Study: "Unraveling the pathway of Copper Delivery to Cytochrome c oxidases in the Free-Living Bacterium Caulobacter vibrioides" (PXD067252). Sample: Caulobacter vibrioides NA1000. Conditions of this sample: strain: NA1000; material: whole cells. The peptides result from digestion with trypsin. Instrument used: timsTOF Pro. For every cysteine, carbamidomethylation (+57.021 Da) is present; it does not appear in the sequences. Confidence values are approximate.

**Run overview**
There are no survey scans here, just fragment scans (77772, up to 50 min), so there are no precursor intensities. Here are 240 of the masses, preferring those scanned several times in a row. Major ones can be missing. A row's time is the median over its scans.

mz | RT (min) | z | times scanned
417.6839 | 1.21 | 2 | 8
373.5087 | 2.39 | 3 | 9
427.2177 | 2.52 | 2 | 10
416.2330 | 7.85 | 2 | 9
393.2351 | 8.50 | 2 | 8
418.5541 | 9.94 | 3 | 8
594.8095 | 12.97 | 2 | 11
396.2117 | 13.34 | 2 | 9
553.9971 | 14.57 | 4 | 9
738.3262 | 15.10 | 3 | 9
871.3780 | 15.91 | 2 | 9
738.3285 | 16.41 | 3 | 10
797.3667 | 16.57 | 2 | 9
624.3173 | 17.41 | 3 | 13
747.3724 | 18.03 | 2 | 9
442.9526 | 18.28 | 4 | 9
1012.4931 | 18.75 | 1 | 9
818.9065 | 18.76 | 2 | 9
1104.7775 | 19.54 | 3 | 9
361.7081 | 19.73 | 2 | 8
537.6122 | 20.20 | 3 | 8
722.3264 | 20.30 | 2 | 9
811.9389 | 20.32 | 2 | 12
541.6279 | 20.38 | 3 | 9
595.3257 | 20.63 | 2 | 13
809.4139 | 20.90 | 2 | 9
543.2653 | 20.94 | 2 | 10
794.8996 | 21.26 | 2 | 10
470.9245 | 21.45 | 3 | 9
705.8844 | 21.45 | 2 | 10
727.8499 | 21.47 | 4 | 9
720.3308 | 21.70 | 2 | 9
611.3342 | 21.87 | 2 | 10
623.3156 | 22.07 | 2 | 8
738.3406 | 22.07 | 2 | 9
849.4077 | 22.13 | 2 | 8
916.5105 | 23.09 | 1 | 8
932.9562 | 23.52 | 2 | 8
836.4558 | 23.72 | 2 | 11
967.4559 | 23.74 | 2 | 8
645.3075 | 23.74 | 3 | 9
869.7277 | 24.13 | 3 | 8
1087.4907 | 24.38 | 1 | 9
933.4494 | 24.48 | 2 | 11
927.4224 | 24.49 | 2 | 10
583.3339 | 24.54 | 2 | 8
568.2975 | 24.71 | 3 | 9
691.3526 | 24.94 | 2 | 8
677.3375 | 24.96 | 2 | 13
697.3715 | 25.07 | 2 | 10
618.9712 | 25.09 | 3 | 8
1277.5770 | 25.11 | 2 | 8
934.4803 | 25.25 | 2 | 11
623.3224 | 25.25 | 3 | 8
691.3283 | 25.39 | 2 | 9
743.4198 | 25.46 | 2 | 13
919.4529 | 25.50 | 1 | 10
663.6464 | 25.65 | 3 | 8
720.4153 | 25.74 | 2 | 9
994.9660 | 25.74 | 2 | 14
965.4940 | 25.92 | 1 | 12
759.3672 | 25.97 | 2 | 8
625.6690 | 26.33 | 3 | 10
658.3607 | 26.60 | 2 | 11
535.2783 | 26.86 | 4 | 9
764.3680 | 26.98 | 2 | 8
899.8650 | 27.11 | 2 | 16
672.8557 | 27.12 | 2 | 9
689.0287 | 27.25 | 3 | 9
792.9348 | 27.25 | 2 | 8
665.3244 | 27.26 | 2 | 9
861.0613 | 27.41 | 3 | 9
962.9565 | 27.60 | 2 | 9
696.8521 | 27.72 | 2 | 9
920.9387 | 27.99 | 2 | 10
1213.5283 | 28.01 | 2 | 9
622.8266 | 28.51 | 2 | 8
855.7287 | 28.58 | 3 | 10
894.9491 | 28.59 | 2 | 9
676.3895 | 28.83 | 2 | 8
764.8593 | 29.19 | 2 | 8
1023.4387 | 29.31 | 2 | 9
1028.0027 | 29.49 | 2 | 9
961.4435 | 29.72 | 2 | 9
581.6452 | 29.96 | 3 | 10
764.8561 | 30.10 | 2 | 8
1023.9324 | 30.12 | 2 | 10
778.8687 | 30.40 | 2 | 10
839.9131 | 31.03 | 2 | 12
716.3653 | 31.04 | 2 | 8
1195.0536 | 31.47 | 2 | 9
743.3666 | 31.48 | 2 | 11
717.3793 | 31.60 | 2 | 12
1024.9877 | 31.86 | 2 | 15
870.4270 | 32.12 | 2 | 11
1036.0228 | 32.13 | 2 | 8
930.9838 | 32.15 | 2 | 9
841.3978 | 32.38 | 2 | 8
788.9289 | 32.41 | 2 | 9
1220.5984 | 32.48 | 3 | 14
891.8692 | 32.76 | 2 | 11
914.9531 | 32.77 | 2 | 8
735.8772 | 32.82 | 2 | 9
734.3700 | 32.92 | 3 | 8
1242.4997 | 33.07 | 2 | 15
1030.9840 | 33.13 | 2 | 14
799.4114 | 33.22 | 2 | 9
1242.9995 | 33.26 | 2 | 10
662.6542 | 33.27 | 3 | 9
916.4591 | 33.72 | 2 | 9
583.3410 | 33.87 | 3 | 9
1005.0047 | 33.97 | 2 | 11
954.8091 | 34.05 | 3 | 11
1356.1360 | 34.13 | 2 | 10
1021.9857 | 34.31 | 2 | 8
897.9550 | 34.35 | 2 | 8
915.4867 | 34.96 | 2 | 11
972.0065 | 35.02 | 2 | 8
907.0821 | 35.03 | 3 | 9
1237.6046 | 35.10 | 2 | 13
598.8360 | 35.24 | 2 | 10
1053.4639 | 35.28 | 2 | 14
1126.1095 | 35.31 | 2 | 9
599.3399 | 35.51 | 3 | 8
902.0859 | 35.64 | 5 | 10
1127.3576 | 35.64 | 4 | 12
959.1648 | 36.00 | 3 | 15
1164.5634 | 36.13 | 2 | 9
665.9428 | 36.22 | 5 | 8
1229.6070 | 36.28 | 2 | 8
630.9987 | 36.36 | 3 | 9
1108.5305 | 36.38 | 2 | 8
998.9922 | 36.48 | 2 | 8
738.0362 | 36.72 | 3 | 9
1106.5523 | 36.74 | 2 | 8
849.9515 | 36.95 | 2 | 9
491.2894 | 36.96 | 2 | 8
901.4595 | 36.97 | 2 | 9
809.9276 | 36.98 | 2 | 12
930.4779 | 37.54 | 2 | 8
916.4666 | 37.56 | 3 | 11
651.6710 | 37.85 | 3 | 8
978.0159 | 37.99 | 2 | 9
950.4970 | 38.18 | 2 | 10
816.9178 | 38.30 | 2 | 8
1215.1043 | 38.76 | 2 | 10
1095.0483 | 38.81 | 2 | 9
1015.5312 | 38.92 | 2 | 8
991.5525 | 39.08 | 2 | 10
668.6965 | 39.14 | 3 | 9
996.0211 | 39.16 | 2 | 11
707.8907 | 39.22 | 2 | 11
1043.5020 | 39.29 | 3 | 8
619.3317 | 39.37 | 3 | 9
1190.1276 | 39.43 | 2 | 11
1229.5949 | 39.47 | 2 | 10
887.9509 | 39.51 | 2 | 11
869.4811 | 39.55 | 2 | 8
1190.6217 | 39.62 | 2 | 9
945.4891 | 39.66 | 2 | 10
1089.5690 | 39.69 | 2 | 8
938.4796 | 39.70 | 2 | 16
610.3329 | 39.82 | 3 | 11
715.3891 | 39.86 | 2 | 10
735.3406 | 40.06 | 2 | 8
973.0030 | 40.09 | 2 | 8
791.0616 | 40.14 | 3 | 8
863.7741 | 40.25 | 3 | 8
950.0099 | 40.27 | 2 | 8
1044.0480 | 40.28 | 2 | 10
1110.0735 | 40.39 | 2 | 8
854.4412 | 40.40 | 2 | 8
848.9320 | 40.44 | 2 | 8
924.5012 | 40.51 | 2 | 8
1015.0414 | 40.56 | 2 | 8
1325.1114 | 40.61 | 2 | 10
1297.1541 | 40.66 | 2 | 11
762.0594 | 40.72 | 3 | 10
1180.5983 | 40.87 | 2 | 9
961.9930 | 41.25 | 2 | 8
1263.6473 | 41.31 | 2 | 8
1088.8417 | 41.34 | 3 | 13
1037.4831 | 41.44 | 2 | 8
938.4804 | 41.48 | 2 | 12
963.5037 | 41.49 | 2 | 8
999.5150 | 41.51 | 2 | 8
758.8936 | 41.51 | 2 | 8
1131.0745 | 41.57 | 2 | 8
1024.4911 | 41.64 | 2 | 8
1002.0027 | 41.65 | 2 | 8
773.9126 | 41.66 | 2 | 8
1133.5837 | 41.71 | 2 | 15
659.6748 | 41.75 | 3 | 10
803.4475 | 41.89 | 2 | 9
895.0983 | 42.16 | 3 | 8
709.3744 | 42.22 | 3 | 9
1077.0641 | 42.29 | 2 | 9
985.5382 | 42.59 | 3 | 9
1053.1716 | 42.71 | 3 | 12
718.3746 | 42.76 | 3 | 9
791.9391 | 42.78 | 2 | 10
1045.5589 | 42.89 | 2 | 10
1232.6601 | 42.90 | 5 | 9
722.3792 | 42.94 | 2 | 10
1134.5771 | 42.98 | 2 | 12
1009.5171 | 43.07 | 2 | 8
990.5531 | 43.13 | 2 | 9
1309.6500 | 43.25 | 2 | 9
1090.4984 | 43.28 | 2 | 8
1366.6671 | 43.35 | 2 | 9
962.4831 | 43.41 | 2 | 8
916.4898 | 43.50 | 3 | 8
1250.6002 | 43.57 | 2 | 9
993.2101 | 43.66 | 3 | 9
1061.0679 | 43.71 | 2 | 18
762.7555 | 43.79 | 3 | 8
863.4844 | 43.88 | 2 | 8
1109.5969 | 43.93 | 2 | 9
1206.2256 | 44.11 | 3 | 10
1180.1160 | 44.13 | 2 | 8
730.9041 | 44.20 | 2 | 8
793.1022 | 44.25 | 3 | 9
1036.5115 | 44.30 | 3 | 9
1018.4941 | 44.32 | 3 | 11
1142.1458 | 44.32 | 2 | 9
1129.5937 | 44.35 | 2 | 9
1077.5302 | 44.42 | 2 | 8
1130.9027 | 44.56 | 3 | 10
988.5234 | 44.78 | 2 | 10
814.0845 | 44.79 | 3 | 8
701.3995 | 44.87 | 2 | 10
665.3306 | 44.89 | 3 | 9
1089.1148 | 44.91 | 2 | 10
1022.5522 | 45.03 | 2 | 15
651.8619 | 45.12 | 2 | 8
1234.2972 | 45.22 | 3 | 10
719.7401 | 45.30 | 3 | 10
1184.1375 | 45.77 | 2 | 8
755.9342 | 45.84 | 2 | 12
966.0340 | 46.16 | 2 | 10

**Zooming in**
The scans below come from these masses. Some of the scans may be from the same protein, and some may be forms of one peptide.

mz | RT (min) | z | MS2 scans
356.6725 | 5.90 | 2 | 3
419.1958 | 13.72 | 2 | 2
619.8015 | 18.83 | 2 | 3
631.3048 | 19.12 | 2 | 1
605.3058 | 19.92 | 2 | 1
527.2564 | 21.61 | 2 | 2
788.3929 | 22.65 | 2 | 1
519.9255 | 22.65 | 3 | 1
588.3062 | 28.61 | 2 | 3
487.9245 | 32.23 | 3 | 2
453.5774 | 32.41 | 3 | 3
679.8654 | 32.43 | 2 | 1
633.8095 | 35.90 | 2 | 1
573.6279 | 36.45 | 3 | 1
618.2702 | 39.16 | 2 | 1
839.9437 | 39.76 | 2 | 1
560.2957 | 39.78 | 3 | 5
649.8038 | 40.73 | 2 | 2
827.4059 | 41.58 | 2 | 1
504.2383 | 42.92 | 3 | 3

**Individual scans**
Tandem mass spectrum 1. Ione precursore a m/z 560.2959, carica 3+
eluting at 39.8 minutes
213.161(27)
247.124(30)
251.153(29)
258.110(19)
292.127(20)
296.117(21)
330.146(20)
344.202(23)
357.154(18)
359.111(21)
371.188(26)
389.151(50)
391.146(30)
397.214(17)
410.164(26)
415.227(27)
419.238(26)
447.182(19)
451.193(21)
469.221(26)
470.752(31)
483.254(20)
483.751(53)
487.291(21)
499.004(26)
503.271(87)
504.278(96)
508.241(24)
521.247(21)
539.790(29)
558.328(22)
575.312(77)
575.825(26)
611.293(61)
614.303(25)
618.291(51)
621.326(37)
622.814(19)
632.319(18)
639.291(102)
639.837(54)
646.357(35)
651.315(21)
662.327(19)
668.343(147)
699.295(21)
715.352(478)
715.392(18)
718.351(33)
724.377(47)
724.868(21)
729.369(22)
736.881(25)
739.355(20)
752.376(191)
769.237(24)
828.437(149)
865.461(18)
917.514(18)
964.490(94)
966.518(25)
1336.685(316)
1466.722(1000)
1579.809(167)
Matches:
* VIMGEALHLPDAAWR (99%)
Labelled peaks: 1466.722 y13 | 715.352 y6 | 1579.809 y14 | 828.437 y7 | 668.343 y12(2+) | 503.271 y4 | 575.312 y10(2+) | 639.837 y11(2+) | 618.291 y5 | 389.151 int. MGEA | 539.790 y9(2+) | 213.161 b2 | 344.202 b3 | 724.868 y13-H2O(2+) | 483.254 y8(2+) | 258.110 int. GEA

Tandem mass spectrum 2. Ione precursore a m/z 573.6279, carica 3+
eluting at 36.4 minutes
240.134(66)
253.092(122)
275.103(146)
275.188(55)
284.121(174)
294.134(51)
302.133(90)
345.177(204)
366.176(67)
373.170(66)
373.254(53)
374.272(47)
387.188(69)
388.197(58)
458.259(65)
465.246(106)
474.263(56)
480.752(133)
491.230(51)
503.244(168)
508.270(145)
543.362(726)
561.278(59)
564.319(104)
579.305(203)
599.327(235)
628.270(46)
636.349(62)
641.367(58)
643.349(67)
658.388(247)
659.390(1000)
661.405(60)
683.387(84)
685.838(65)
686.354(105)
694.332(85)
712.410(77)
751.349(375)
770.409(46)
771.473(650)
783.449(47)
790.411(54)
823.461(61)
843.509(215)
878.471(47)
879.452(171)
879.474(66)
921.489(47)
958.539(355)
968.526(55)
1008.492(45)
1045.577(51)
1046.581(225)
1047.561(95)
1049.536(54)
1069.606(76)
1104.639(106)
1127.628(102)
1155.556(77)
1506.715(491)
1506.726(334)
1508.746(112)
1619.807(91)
Matches:
* VLHDVFEKGDAWFR (99%)
Labelled peaks: 1506.715 y12 | 751.349 y6 | 579.305 y4 | 879.452 y7 | 508.270 y3 | 465.246 b4 | 564.319 b5 | 1619.807 y13 | 694.332 y5 | 1155.556 y9 | 366.176 int. LHD | 968.526 b8 | 1008.492 y8
Likely also present: VSDALDGLVVR [z=2] - 302.133 b3 | 373.170 b4 | 373.254 y3 | 543.362 y5 | 658.388 y6 | 771.473 y7

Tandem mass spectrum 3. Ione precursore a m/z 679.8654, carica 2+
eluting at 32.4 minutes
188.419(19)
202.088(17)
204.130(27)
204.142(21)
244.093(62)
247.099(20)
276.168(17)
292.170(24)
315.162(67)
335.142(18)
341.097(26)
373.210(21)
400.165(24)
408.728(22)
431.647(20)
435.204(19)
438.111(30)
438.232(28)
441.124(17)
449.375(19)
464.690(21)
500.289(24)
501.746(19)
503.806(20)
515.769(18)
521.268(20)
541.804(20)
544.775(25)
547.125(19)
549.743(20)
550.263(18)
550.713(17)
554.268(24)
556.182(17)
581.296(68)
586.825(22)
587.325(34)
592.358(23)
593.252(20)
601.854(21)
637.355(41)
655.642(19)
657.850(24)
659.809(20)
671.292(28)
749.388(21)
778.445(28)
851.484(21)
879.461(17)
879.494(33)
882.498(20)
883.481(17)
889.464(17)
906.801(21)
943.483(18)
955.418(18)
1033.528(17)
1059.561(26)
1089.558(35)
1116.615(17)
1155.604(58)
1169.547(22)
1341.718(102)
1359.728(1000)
Matches:
* WGPRPAITFEGK (90%)
Labelled peaks: 581.296 y5 | 315.162 y3-H2O | 1155.604 b10 | 879.494 b8 | 778.445 b7 | 204.130 y2 | 586.825 y11(2+)

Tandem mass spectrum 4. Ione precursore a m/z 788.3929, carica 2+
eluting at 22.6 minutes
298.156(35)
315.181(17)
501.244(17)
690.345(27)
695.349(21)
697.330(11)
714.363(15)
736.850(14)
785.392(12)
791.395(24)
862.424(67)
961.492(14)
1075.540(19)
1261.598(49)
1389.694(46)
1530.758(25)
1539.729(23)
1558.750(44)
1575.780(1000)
Matches:
* WKGENVATSEVAER (99%)
Labelled peaks: 1575.780 precursor | 862.424 y8 | 1261.598 y12 | 1389.694 y13 | 298.156 b2-NH3 | 690.345 y6 | 791.395 y7 | 695.349 y13(2+) | 1075.540 y10 | 315.181 b2 | 501.244 b4 | 961.492 y9 | 785.392 b7 | 697.330 b6-NH3

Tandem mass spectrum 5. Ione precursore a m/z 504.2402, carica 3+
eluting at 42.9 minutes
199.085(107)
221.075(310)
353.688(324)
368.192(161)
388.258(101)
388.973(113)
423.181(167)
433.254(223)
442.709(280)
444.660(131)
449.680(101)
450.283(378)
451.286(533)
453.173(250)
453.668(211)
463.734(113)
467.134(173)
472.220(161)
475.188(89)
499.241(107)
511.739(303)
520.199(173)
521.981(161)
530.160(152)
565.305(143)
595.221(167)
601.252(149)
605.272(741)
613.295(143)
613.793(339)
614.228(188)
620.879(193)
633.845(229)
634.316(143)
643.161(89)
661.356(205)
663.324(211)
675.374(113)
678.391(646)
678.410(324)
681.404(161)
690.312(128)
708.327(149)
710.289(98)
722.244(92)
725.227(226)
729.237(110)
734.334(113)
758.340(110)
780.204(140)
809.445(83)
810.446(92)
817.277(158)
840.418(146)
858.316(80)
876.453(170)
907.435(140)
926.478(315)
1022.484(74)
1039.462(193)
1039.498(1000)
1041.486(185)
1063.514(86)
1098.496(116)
Matches:
* ADVWDDMLDRFK (99%)
Labelled peaks: 1039.498 y8 | 678.391 y5 | 450.283 y3 | 511.739 y8-NH3(2+) | 433.254 y3-NH3 | 661.356 y5-NH3 | 472.220 b4 | 565.305 y4 | 613.295 y9(2+) | 907.435 y7-NH3 | 475.188 int. DDML | 809.445 y6

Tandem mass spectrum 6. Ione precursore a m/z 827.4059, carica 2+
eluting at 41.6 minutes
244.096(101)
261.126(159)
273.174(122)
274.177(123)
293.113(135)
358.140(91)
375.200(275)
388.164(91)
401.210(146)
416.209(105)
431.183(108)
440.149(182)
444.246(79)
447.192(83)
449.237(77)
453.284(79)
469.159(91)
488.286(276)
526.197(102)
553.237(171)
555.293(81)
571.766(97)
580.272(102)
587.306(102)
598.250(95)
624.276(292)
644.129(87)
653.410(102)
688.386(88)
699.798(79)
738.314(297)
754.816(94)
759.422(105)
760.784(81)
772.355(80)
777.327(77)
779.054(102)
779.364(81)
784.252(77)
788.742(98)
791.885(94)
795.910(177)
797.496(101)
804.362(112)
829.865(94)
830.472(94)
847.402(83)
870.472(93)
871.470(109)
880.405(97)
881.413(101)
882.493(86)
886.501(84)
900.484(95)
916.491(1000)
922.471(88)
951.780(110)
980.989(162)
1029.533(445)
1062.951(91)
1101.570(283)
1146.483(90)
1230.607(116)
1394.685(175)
Matches:
* LM[+15.9949]YEANPMSLLAER (99%)
Labelled peaks: 916.491 y8 | 738.314 b6 | 624.276 b5 | 1101.570 y10 | 488.286 y4 | 375.200 y3 | 440.149 int. M[+15.9949]YE | 553.237 b4 | 261.126 b2 | 401.210 y7-H2O(2+) | 1230.607 y11 | 688.386 y6

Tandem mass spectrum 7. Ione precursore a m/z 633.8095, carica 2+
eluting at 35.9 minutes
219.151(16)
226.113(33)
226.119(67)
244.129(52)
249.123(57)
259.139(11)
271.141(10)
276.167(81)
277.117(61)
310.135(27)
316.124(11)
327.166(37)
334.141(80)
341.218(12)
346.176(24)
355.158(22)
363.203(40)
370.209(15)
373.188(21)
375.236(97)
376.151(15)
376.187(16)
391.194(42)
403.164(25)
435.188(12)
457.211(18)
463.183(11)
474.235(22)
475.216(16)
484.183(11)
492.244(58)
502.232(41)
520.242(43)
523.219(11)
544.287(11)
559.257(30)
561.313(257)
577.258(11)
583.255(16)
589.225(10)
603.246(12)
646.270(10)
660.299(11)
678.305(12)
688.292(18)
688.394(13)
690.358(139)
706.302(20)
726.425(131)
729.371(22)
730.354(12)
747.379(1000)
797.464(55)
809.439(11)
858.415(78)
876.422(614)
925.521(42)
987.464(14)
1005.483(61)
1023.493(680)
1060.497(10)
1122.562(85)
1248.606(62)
Matches:
* GSVFEGEWVTR (99%)
Labelled peaks: 747.379 y6 | 1023.493 y8 | 876.422 y7 | 561.313 y4 | 690.358 y5 | 375.236 y3 | 1122.562 y9 | 276.167 y2 | 334.141 int. FEG | 858.415 y7-H2O | 226.119 b3-H2O | 277.117 int. FE | 1005.483 y8-H2O | 492.244 a5 | 249.123 int. FE-CO | 244.129 b3 | 520.242 b5 | 391.194 b4 | 502.232 b5-H2O | 363.203 a4 | 559.257 b6-H2O | 729.371 y6-H2O | 373.188 b4-H2O | 706.302 b7 | 688.292 b7-H2O | 376.187 int. VFE | 730.354 y6-NH3 | 259.139 y2-NH3 | 544.287 y4-NH3 | 463.183 int. FEGE | 577.258 b6

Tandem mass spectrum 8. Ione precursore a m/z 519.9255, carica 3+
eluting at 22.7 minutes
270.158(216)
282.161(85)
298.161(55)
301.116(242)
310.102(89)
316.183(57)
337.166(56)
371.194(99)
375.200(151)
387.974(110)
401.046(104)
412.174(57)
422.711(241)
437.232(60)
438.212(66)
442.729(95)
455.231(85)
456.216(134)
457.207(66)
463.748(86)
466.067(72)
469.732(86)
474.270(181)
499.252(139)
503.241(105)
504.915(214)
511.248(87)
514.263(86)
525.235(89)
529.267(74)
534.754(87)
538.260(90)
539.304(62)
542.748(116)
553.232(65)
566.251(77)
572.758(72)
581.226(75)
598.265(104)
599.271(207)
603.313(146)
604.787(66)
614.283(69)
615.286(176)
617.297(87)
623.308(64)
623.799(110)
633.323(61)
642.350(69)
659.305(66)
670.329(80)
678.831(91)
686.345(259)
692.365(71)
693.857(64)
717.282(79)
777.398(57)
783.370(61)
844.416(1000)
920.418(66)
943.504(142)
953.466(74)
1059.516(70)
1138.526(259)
Matches:
* WKGENVAT[-18.0106]SEVAER (50%)
* WKGENVATS[-18.0106]EVAER (40%)
The peaks do not settle the modification site.
Labelled peaks, taking the likeliest candidate: 844.416 y8 | 686.345 y13(2+) | 301.116 int. GEN | 422.711 y8(2+) | 474.270 y4 | 615.286 b5 | 375.200 y3 | 603.313 y5 | 542.748 b10(2+) | 598.265 b5-NH3 | 529.267 y10(2+) | 337.166 y6-NH3(2+)

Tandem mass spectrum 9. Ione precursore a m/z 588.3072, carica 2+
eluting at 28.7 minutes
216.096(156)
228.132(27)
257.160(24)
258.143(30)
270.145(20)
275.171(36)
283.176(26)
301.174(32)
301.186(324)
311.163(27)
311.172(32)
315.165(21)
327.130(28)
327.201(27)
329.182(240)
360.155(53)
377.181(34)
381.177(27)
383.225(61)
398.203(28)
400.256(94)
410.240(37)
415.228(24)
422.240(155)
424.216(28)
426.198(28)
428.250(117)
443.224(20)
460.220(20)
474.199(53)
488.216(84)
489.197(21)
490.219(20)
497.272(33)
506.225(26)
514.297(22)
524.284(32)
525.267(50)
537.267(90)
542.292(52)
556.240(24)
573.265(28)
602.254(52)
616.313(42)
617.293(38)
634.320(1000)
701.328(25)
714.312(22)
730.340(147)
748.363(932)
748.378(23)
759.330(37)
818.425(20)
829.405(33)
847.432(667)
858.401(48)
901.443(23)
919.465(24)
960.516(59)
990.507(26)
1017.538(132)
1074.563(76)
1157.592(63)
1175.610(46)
Matches:
* TGGLVNPDFQK (99%)
Labelled peaks: 634.320 y5 | 748.363 y6 | 847.432 y7 | 301.186 a4 | 329.182 b4 | 216.096 b3 | 422.240 y3 | 1017.538 y9 | 428.250 b5 | 400.256 a5 | 537.267 y4 | 488.216 int. PDFQ | 1074.563 y10 | 960.516 y8 | 474.199 int. NPDF | 360.155 int. PDF | 542.292 b6 | 525.267 b6-NH3 | 1175.610 precursor | 616.313 y5-H2O | 617.293 y5-NH3 | 410.240 b5-H2O | 275.171 y2 | 524.284 b6-H2O | 311.172 b4-H2O | 258.143 y2-NH3 | 424.216 y7(2+) | 426.198 int. VNPD | 327.130 int. NPD | 327.201 int. LVN | 257.160 y2-H2O | 901.443 b9 | 514.297 a6

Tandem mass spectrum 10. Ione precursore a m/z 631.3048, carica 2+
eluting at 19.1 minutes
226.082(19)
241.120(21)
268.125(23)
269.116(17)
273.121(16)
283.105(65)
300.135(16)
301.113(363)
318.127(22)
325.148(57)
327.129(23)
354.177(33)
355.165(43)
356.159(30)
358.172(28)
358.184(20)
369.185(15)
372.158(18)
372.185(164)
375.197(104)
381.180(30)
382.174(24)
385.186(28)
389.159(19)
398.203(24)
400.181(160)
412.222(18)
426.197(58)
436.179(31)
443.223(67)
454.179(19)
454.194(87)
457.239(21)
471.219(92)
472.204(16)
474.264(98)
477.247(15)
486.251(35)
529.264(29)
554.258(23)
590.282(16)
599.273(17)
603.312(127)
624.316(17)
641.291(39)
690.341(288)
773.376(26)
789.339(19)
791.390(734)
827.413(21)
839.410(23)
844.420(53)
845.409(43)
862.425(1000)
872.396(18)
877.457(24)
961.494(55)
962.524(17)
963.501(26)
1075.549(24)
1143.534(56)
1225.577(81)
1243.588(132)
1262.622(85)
Compared with scan 4, the neutral mass is about 314.18 Da lighter. Recurring here: that scan's y6, y7, y8, y9 and y10. Moved by the same mass: that scan's b7 to 471.219 (b5 here).
Matches:
* GENVATSEVAER (99%)
Labelled peaks: 862.425 y8 | 791.390 y7 | 301.113 b3 | 690.341 y6 | 372.185 a4 | 400.181 b4 | 603.312 y5 | 375.197 y3 | 474.264 y4 | 471.219 b5 | 454.194 b5-NH3 | 443.223 a5 | 283.105 b3-H2O | 961.494 y9 | 844.420 y8-H2O | 845.409 y8-NH3 | 641.291 b7-H2O | 529.264 y10-H2O(2+) | 358.172 y3-NH3 | 773.376 y7-H2O | 382.174 b4-H2O | 1075.549 y10 | 554.258 b6-H2O | 318.127 int. TSE | 457.239 y4-NH3 | 273.121 a3

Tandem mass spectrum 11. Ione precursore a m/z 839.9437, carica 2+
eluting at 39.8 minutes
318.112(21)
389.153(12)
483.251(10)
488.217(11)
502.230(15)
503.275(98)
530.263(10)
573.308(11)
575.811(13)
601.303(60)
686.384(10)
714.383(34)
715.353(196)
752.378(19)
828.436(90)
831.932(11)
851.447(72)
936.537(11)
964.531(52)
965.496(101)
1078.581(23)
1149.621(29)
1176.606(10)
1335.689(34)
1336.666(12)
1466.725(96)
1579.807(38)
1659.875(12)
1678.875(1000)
The same neutral mass as scan 1, at another charge and at about the same time. The peaks in common include scan 1's y4, y6, y7, y8(2+), y13 and y14.
Matches:
* VIMGEALHLPDAAWR (99%)
Labelled peaks: 1678.875 precursor | 715.353 y6 | 965.496 y8 | 503.275 y4 | 1466.725 y13 | 828.436 y7 | 851.447 b8 | 601.303 b6 | 964.531 b9 | 1579.807 y14 | 1335.689 y12 | 714.383 b7 | 1149.621 y10 | 1078.581 y9 | 318.112 int. MGE | 389.153 int. MGEA | 573.308 a6 | 936.537 a9 | 1176.606 b11 | 530.263 b5 | 483.251 y8(2+)

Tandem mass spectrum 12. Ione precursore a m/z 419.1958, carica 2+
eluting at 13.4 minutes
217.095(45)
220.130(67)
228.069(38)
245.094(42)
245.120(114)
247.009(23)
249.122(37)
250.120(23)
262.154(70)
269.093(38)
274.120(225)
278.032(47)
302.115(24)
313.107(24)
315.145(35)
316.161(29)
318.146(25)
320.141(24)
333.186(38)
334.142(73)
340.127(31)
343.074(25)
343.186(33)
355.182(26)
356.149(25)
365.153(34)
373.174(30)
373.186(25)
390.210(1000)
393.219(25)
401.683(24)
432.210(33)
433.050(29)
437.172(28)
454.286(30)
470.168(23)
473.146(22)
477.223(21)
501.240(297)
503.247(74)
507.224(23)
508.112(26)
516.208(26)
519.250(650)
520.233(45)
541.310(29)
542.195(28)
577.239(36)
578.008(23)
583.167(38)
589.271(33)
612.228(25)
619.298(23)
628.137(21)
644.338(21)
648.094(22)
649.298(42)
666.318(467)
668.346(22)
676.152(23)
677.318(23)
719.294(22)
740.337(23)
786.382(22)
Matches:
* GNFEGASR (99%)
Labelled peaks: 390.210 y4 | 519.250 y5 | 666.318 y6 | 501.240 y5-H2O | 245.120 y2-NH3 | 262.154 y2 | 649.298 y6-NH3 | 333.186 y3 | 316.161 y3-NH3 | 373.186 y4-NH3 | 302.115 b3-NH3

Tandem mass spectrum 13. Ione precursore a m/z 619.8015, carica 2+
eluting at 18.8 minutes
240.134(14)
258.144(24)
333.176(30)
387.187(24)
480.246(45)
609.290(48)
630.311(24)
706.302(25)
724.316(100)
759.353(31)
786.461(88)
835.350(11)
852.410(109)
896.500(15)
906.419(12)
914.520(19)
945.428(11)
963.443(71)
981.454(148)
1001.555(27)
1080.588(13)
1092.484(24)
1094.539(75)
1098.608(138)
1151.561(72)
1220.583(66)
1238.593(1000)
Matches:
* SGIEKDEFGEK (99%)
Labelled peaks: 1238.593 precursor | 981.454 y8 | 852.410 y7 | 724.316 y6 | 1094.539 y9 | 1151.561 y10 | 963.443 b9 | 609.290 y5 | 480.246 y4 | 759.353 b7 | 333.176 y3 | 706.302 y6-H2O | 258.144 b3 | 387.187 b4 | 1092.484 b10 | 630.311 b6 | 240.134 b3-H2O | 906.419 b8 | 945.428 b9-H2O

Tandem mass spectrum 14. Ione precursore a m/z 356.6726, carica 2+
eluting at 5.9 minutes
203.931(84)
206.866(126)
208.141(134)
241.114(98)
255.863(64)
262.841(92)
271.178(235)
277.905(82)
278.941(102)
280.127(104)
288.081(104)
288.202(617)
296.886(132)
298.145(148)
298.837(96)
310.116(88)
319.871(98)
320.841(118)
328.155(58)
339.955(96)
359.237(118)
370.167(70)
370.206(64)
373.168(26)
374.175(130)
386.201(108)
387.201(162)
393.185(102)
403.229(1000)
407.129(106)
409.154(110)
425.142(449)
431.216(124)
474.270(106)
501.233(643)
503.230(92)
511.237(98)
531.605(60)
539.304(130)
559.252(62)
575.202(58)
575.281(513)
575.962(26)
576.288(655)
Matches:
* GGPGDPGR (40%)
Labelled peaks: 501.233 y5

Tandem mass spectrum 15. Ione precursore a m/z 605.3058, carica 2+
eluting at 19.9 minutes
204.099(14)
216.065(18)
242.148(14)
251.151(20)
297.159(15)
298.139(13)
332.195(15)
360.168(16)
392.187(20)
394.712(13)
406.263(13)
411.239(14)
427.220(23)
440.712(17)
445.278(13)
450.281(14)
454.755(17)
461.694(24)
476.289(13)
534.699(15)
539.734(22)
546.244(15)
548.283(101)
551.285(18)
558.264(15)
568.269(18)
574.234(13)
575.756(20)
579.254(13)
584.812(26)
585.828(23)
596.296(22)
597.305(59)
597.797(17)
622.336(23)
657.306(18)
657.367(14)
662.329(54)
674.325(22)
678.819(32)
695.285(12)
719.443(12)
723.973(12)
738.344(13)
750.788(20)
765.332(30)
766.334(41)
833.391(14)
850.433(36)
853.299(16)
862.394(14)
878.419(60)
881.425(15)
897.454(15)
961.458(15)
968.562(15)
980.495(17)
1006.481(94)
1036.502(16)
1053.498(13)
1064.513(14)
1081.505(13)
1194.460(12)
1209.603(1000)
Matches:
* RYIDGCLQGK (99%)
Labelled peaks: 1209.603 precursor | 548.283 b4 | 1006.481 b8 | 878.419 b7 | 662.329 y6 | 765.332 b6 | 596.296 precursor-H2O(2+) | 332.195 y3 | 1053.498 y9 | 445.278 y4

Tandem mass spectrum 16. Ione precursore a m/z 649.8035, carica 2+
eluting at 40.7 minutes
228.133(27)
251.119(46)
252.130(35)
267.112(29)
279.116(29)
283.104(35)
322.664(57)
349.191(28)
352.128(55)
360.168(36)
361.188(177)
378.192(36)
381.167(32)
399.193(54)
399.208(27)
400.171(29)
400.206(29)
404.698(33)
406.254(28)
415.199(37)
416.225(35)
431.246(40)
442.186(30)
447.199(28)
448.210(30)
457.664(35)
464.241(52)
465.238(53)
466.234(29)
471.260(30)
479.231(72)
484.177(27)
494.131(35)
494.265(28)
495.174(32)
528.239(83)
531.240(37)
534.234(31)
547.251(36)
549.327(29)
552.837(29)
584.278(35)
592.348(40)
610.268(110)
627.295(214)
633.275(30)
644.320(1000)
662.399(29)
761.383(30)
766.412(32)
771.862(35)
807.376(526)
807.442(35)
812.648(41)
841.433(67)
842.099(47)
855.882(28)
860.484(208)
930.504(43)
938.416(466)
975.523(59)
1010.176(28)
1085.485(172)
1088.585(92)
Matches:
* GGVFMYPWDAR (99%)
Labelled peaks: 644.320 y5 | 807.376 y6 | 938.416 b8 | 627.295 y5-NH3 | 361.188 b4 | 1085.485 y8 | 322.664 y5(2+) | 251.119 int. FM-CO | 584.278 y9-NH3(2+) | 534.234 y8-H2O(2+) | 279.116 int. FM

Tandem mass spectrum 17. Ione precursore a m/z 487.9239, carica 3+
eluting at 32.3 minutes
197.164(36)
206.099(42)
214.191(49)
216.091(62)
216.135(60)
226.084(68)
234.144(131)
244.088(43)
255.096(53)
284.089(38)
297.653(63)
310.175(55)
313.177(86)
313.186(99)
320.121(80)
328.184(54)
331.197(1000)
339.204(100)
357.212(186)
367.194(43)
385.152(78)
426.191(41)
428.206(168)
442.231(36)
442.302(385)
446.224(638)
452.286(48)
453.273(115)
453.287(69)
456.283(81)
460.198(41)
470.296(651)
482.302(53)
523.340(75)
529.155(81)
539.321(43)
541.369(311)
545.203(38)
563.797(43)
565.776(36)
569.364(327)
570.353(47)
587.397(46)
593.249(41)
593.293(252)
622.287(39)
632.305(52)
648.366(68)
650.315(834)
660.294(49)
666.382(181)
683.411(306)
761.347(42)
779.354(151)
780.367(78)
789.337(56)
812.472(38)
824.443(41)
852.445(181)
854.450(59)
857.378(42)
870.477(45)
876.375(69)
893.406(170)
Matches:
* KIDLVNEGFDPSK (99%)
Labelled peaks: 331.197 y3 | 650.315 y6 | 470.296 b4 | 446.224 y4 | 442.302 a4 | 569.364 b5 | 541.369 a5 | 683.411 b6 | 593.293 y5 | 357.212 b3 | 852.445 b8-NH3 | 666.382 b6-NH3 | 893.406 y8 | 428.206 y4-H2O | 779.354 y7 | 234.144 y2 | 453.273 b4-NH3 | 339.204 b3-H2O | 313.186 y3-H2O | 876.375 y8-NH3 | 216.135 y2-H2O | 328.184 int. DLV | 632.305 y6-H2O | 214.191 a2 | 452.286 b4-H2O | 761.347 y7-H2O | 442.231 int. DLVN

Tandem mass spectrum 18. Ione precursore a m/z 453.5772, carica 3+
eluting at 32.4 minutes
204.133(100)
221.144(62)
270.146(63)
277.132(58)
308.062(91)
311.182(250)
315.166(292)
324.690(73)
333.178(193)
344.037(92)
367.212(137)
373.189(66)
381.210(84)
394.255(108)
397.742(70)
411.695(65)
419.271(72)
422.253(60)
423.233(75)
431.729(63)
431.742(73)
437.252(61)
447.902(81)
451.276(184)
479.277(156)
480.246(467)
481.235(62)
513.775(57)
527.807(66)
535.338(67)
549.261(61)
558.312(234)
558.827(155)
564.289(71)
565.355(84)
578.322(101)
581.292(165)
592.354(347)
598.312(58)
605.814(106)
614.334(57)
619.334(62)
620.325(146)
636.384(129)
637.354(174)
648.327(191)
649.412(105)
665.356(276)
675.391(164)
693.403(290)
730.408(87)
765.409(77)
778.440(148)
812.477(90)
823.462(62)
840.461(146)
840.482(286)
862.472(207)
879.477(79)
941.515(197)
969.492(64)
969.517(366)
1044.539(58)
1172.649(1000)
The same neutral mass as scan 3, in a different charge state and at about the same time. Recurring here: scan 3's b7, b8, y2 and y5.
Matches:
* WGPRPAITFEGK (99%)
Labelled peaks: 1172.649 y11 | 480.246 y4 | 315.166 y3-H2O | 665.356 b6 | 311.182 int. GPR | 558.312 y10(2+) | 862.472 y8 | 333.178 y3 | 648.327 b6-NH3 | 637.354 a6 | 581.292 y5 | 778.440 b7 | 636.384 int. PRPAIT | 578.322 y11-NH3(2+) | 204.133 y2 | 381.210 b7-NH3(2+) | 447.902 precursor-NH3(3+) | 879.477 b8 | 765.409 y7 | 431.742 y8(2+) | 535.338 int. PRPAI | 431.729 b8-NH3(2+) | 422.253 int. PRPA | 513.775 b9(2+)

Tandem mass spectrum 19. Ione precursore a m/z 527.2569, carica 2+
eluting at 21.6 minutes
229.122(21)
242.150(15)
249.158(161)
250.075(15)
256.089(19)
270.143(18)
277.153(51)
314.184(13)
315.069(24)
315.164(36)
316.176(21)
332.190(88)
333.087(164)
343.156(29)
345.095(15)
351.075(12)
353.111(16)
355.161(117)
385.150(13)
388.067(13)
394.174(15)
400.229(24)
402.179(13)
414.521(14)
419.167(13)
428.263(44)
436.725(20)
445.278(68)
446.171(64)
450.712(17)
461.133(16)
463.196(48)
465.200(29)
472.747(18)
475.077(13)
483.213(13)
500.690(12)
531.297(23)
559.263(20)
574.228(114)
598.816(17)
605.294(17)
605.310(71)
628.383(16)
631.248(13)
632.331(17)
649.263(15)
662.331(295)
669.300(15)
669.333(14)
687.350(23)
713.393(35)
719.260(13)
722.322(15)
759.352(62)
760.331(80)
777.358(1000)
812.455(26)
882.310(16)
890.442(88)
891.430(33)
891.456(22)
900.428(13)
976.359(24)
Relative to scan 15, the neutral mass is about 156.10 Da lighter. The peaks in common include that scan's y3, y4 and y6. Moved by the same mass: scan 15's b7 to 722.322 (b6 here).
Matches:
* YIDGCLQGK (99%)
Labelled peaks: 777.358 y7 | 662.331 y6 | 333.087 int. DGC | 249.158 a2 | 332.190 y3 | 890.442 y8 | 760.331 y7-NH3 | 605.310 y5 | 445.278 y4 | 446.171 int. IDGC | 759.352 y7-H2O | 277.153 b2 | 315.164 y3-NH3 | 242.150 int. LQ | 722.322 b6 | 402.179 int. CLQ | 314.184 y3-H2O

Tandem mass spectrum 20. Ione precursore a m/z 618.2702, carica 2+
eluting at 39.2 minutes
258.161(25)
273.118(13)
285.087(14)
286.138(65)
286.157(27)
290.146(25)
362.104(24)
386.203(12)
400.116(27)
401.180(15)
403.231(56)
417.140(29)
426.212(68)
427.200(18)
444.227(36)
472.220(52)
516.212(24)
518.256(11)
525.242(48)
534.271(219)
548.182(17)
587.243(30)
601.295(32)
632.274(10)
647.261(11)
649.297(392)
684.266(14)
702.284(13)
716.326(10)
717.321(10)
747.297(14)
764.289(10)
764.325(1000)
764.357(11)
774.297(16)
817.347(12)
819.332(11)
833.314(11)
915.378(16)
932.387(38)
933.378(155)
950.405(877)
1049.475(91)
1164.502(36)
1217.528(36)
Compared with scan 5, the neutral mass is about 275.17 Da lighter. Shared peaks include that scan's b4. Shifted by that mass: that scan's y6 to 534.271 (y4 here), y8 to 764.325 (y6 here).
Matches:
* ADVWDDMLDR (99%)
Labelled peaks: 764.325 y6 | 950.405 y7 | 649.297 y5 | 534.271 y4 | 933.378 y7-NH3 | 1049.475 y8 | 286.138 b3 | 403.231 y3 | 472.220 b4 | 525.242 y8(2+) | 932.387 y7-H2O | 444.227 a4 | 1164.502 y9 | 587.243 b5 | 417.140 int. WDD | 286.157 int. VW | 258.161 int. VW-CO | 290.146 y2 | 516.212 int. DVWD | 362.104 int. DDM | 548.182 int. WDDM | 401.180 int. DVW | 684.266 b6-H2O | 747.297 y6-NH3 | 273.118 y2-NH3 | 386.203 y3-NH3 | 833.314 b7 | 632.274 y5-NH3

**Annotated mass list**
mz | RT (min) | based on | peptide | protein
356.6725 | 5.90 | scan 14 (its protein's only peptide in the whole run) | GGPGDPGR (only a guess) | Uncharacterized protein (Q9A4C0), if the peptide is right (rests on one peptide)
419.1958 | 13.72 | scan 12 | GNFEGASR | OAR protein (A0A0H3C6X0)
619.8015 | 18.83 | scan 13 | SGIEKDEFGEK | OAR protein (A0A0H3C6X0)
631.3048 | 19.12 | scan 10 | GENVATSEVAER | Very-long-chain acyl-CoA synthetase (A0A0H3CAI6)
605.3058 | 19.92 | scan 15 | RYIDGCLQGK | fbp
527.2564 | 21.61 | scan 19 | YIDGCLQGK | fbp
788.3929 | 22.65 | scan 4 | WKGENVATSEVAER | Very-long-chain acyl-CoA synthetase (A0A0H3CAI6)
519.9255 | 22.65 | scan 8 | WKGENVAT[-18.0106]SEVAER (site uncertain) | Very-long-chain acyl-CoA synthetase (A0A0H3CAI6)
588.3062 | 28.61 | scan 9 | TGGLVNPDFQK | OAR protein (A0A0H3C6X0)
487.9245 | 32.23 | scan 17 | KIDLVNEGFDPSK | Very-long-chain acyl-CoA synthetase (A0A0H3CAI6)
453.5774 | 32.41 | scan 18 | WGPRPAITFEGK | Very-long-chain acyl-CoA synthetase (A0A0H3CAI6)
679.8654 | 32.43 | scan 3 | WGPRPAITFEGK | Very-long-chain acyl-CoA synthetase (A0A0H3CAI6)
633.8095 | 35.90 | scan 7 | GSVFEGEWVTR | OAR protein (A0A0H3C6X0)
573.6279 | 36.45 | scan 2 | VLHDVFEKGDAWFR | Very-long-chain acyl-CoA synthetase (A0A0H3CAI6)
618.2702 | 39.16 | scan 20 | ADVWDDMLDR | Very-long-chain acyl-CoA synthetase (A0A0H3CAI6)
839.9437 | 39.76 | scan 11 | VIMGEALHLPDAAWR | yciB
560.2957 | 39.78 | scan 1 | VIMGEALHLPDAAWR | yciB
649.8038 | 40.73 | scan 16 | GGVFMYPWDAR | fbp
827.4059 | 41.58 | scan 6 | LM[+15.9949]YEANPMSLLAER | fbp
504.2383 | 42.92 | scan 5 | ADVWDDMLDRFK | Very-long-chain acyl-CoA synthetase (A0A0H3CAI6)

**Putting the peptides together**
- Scans 2, 3, 4, 5, 8, 10, 17, 18 and 20: 7 peptides of Very-long-chain acyl-CoA synthetase (CCNA_02384, A0A0H3CAI6). These scans cover residues 46-57, 321-332, 428-441, 466-479 and 552-564 of its 596 residues.
- Scans 6, 15, 16 and 19: 4 peptides of Fructose-1,6-bisphosphatase class 1 (fbp, Q9A8G9). These scans cover residues 223-232, 259-269 and 279-292 of its 336 residues.
- Scans 7, 9, 12 and 13: 4 peptides of OAR protein (CCNA_00974, A0A0H3C6X0). These scans cover residues 854-861, 965-975 and 1016-1037 of its 1055 residues.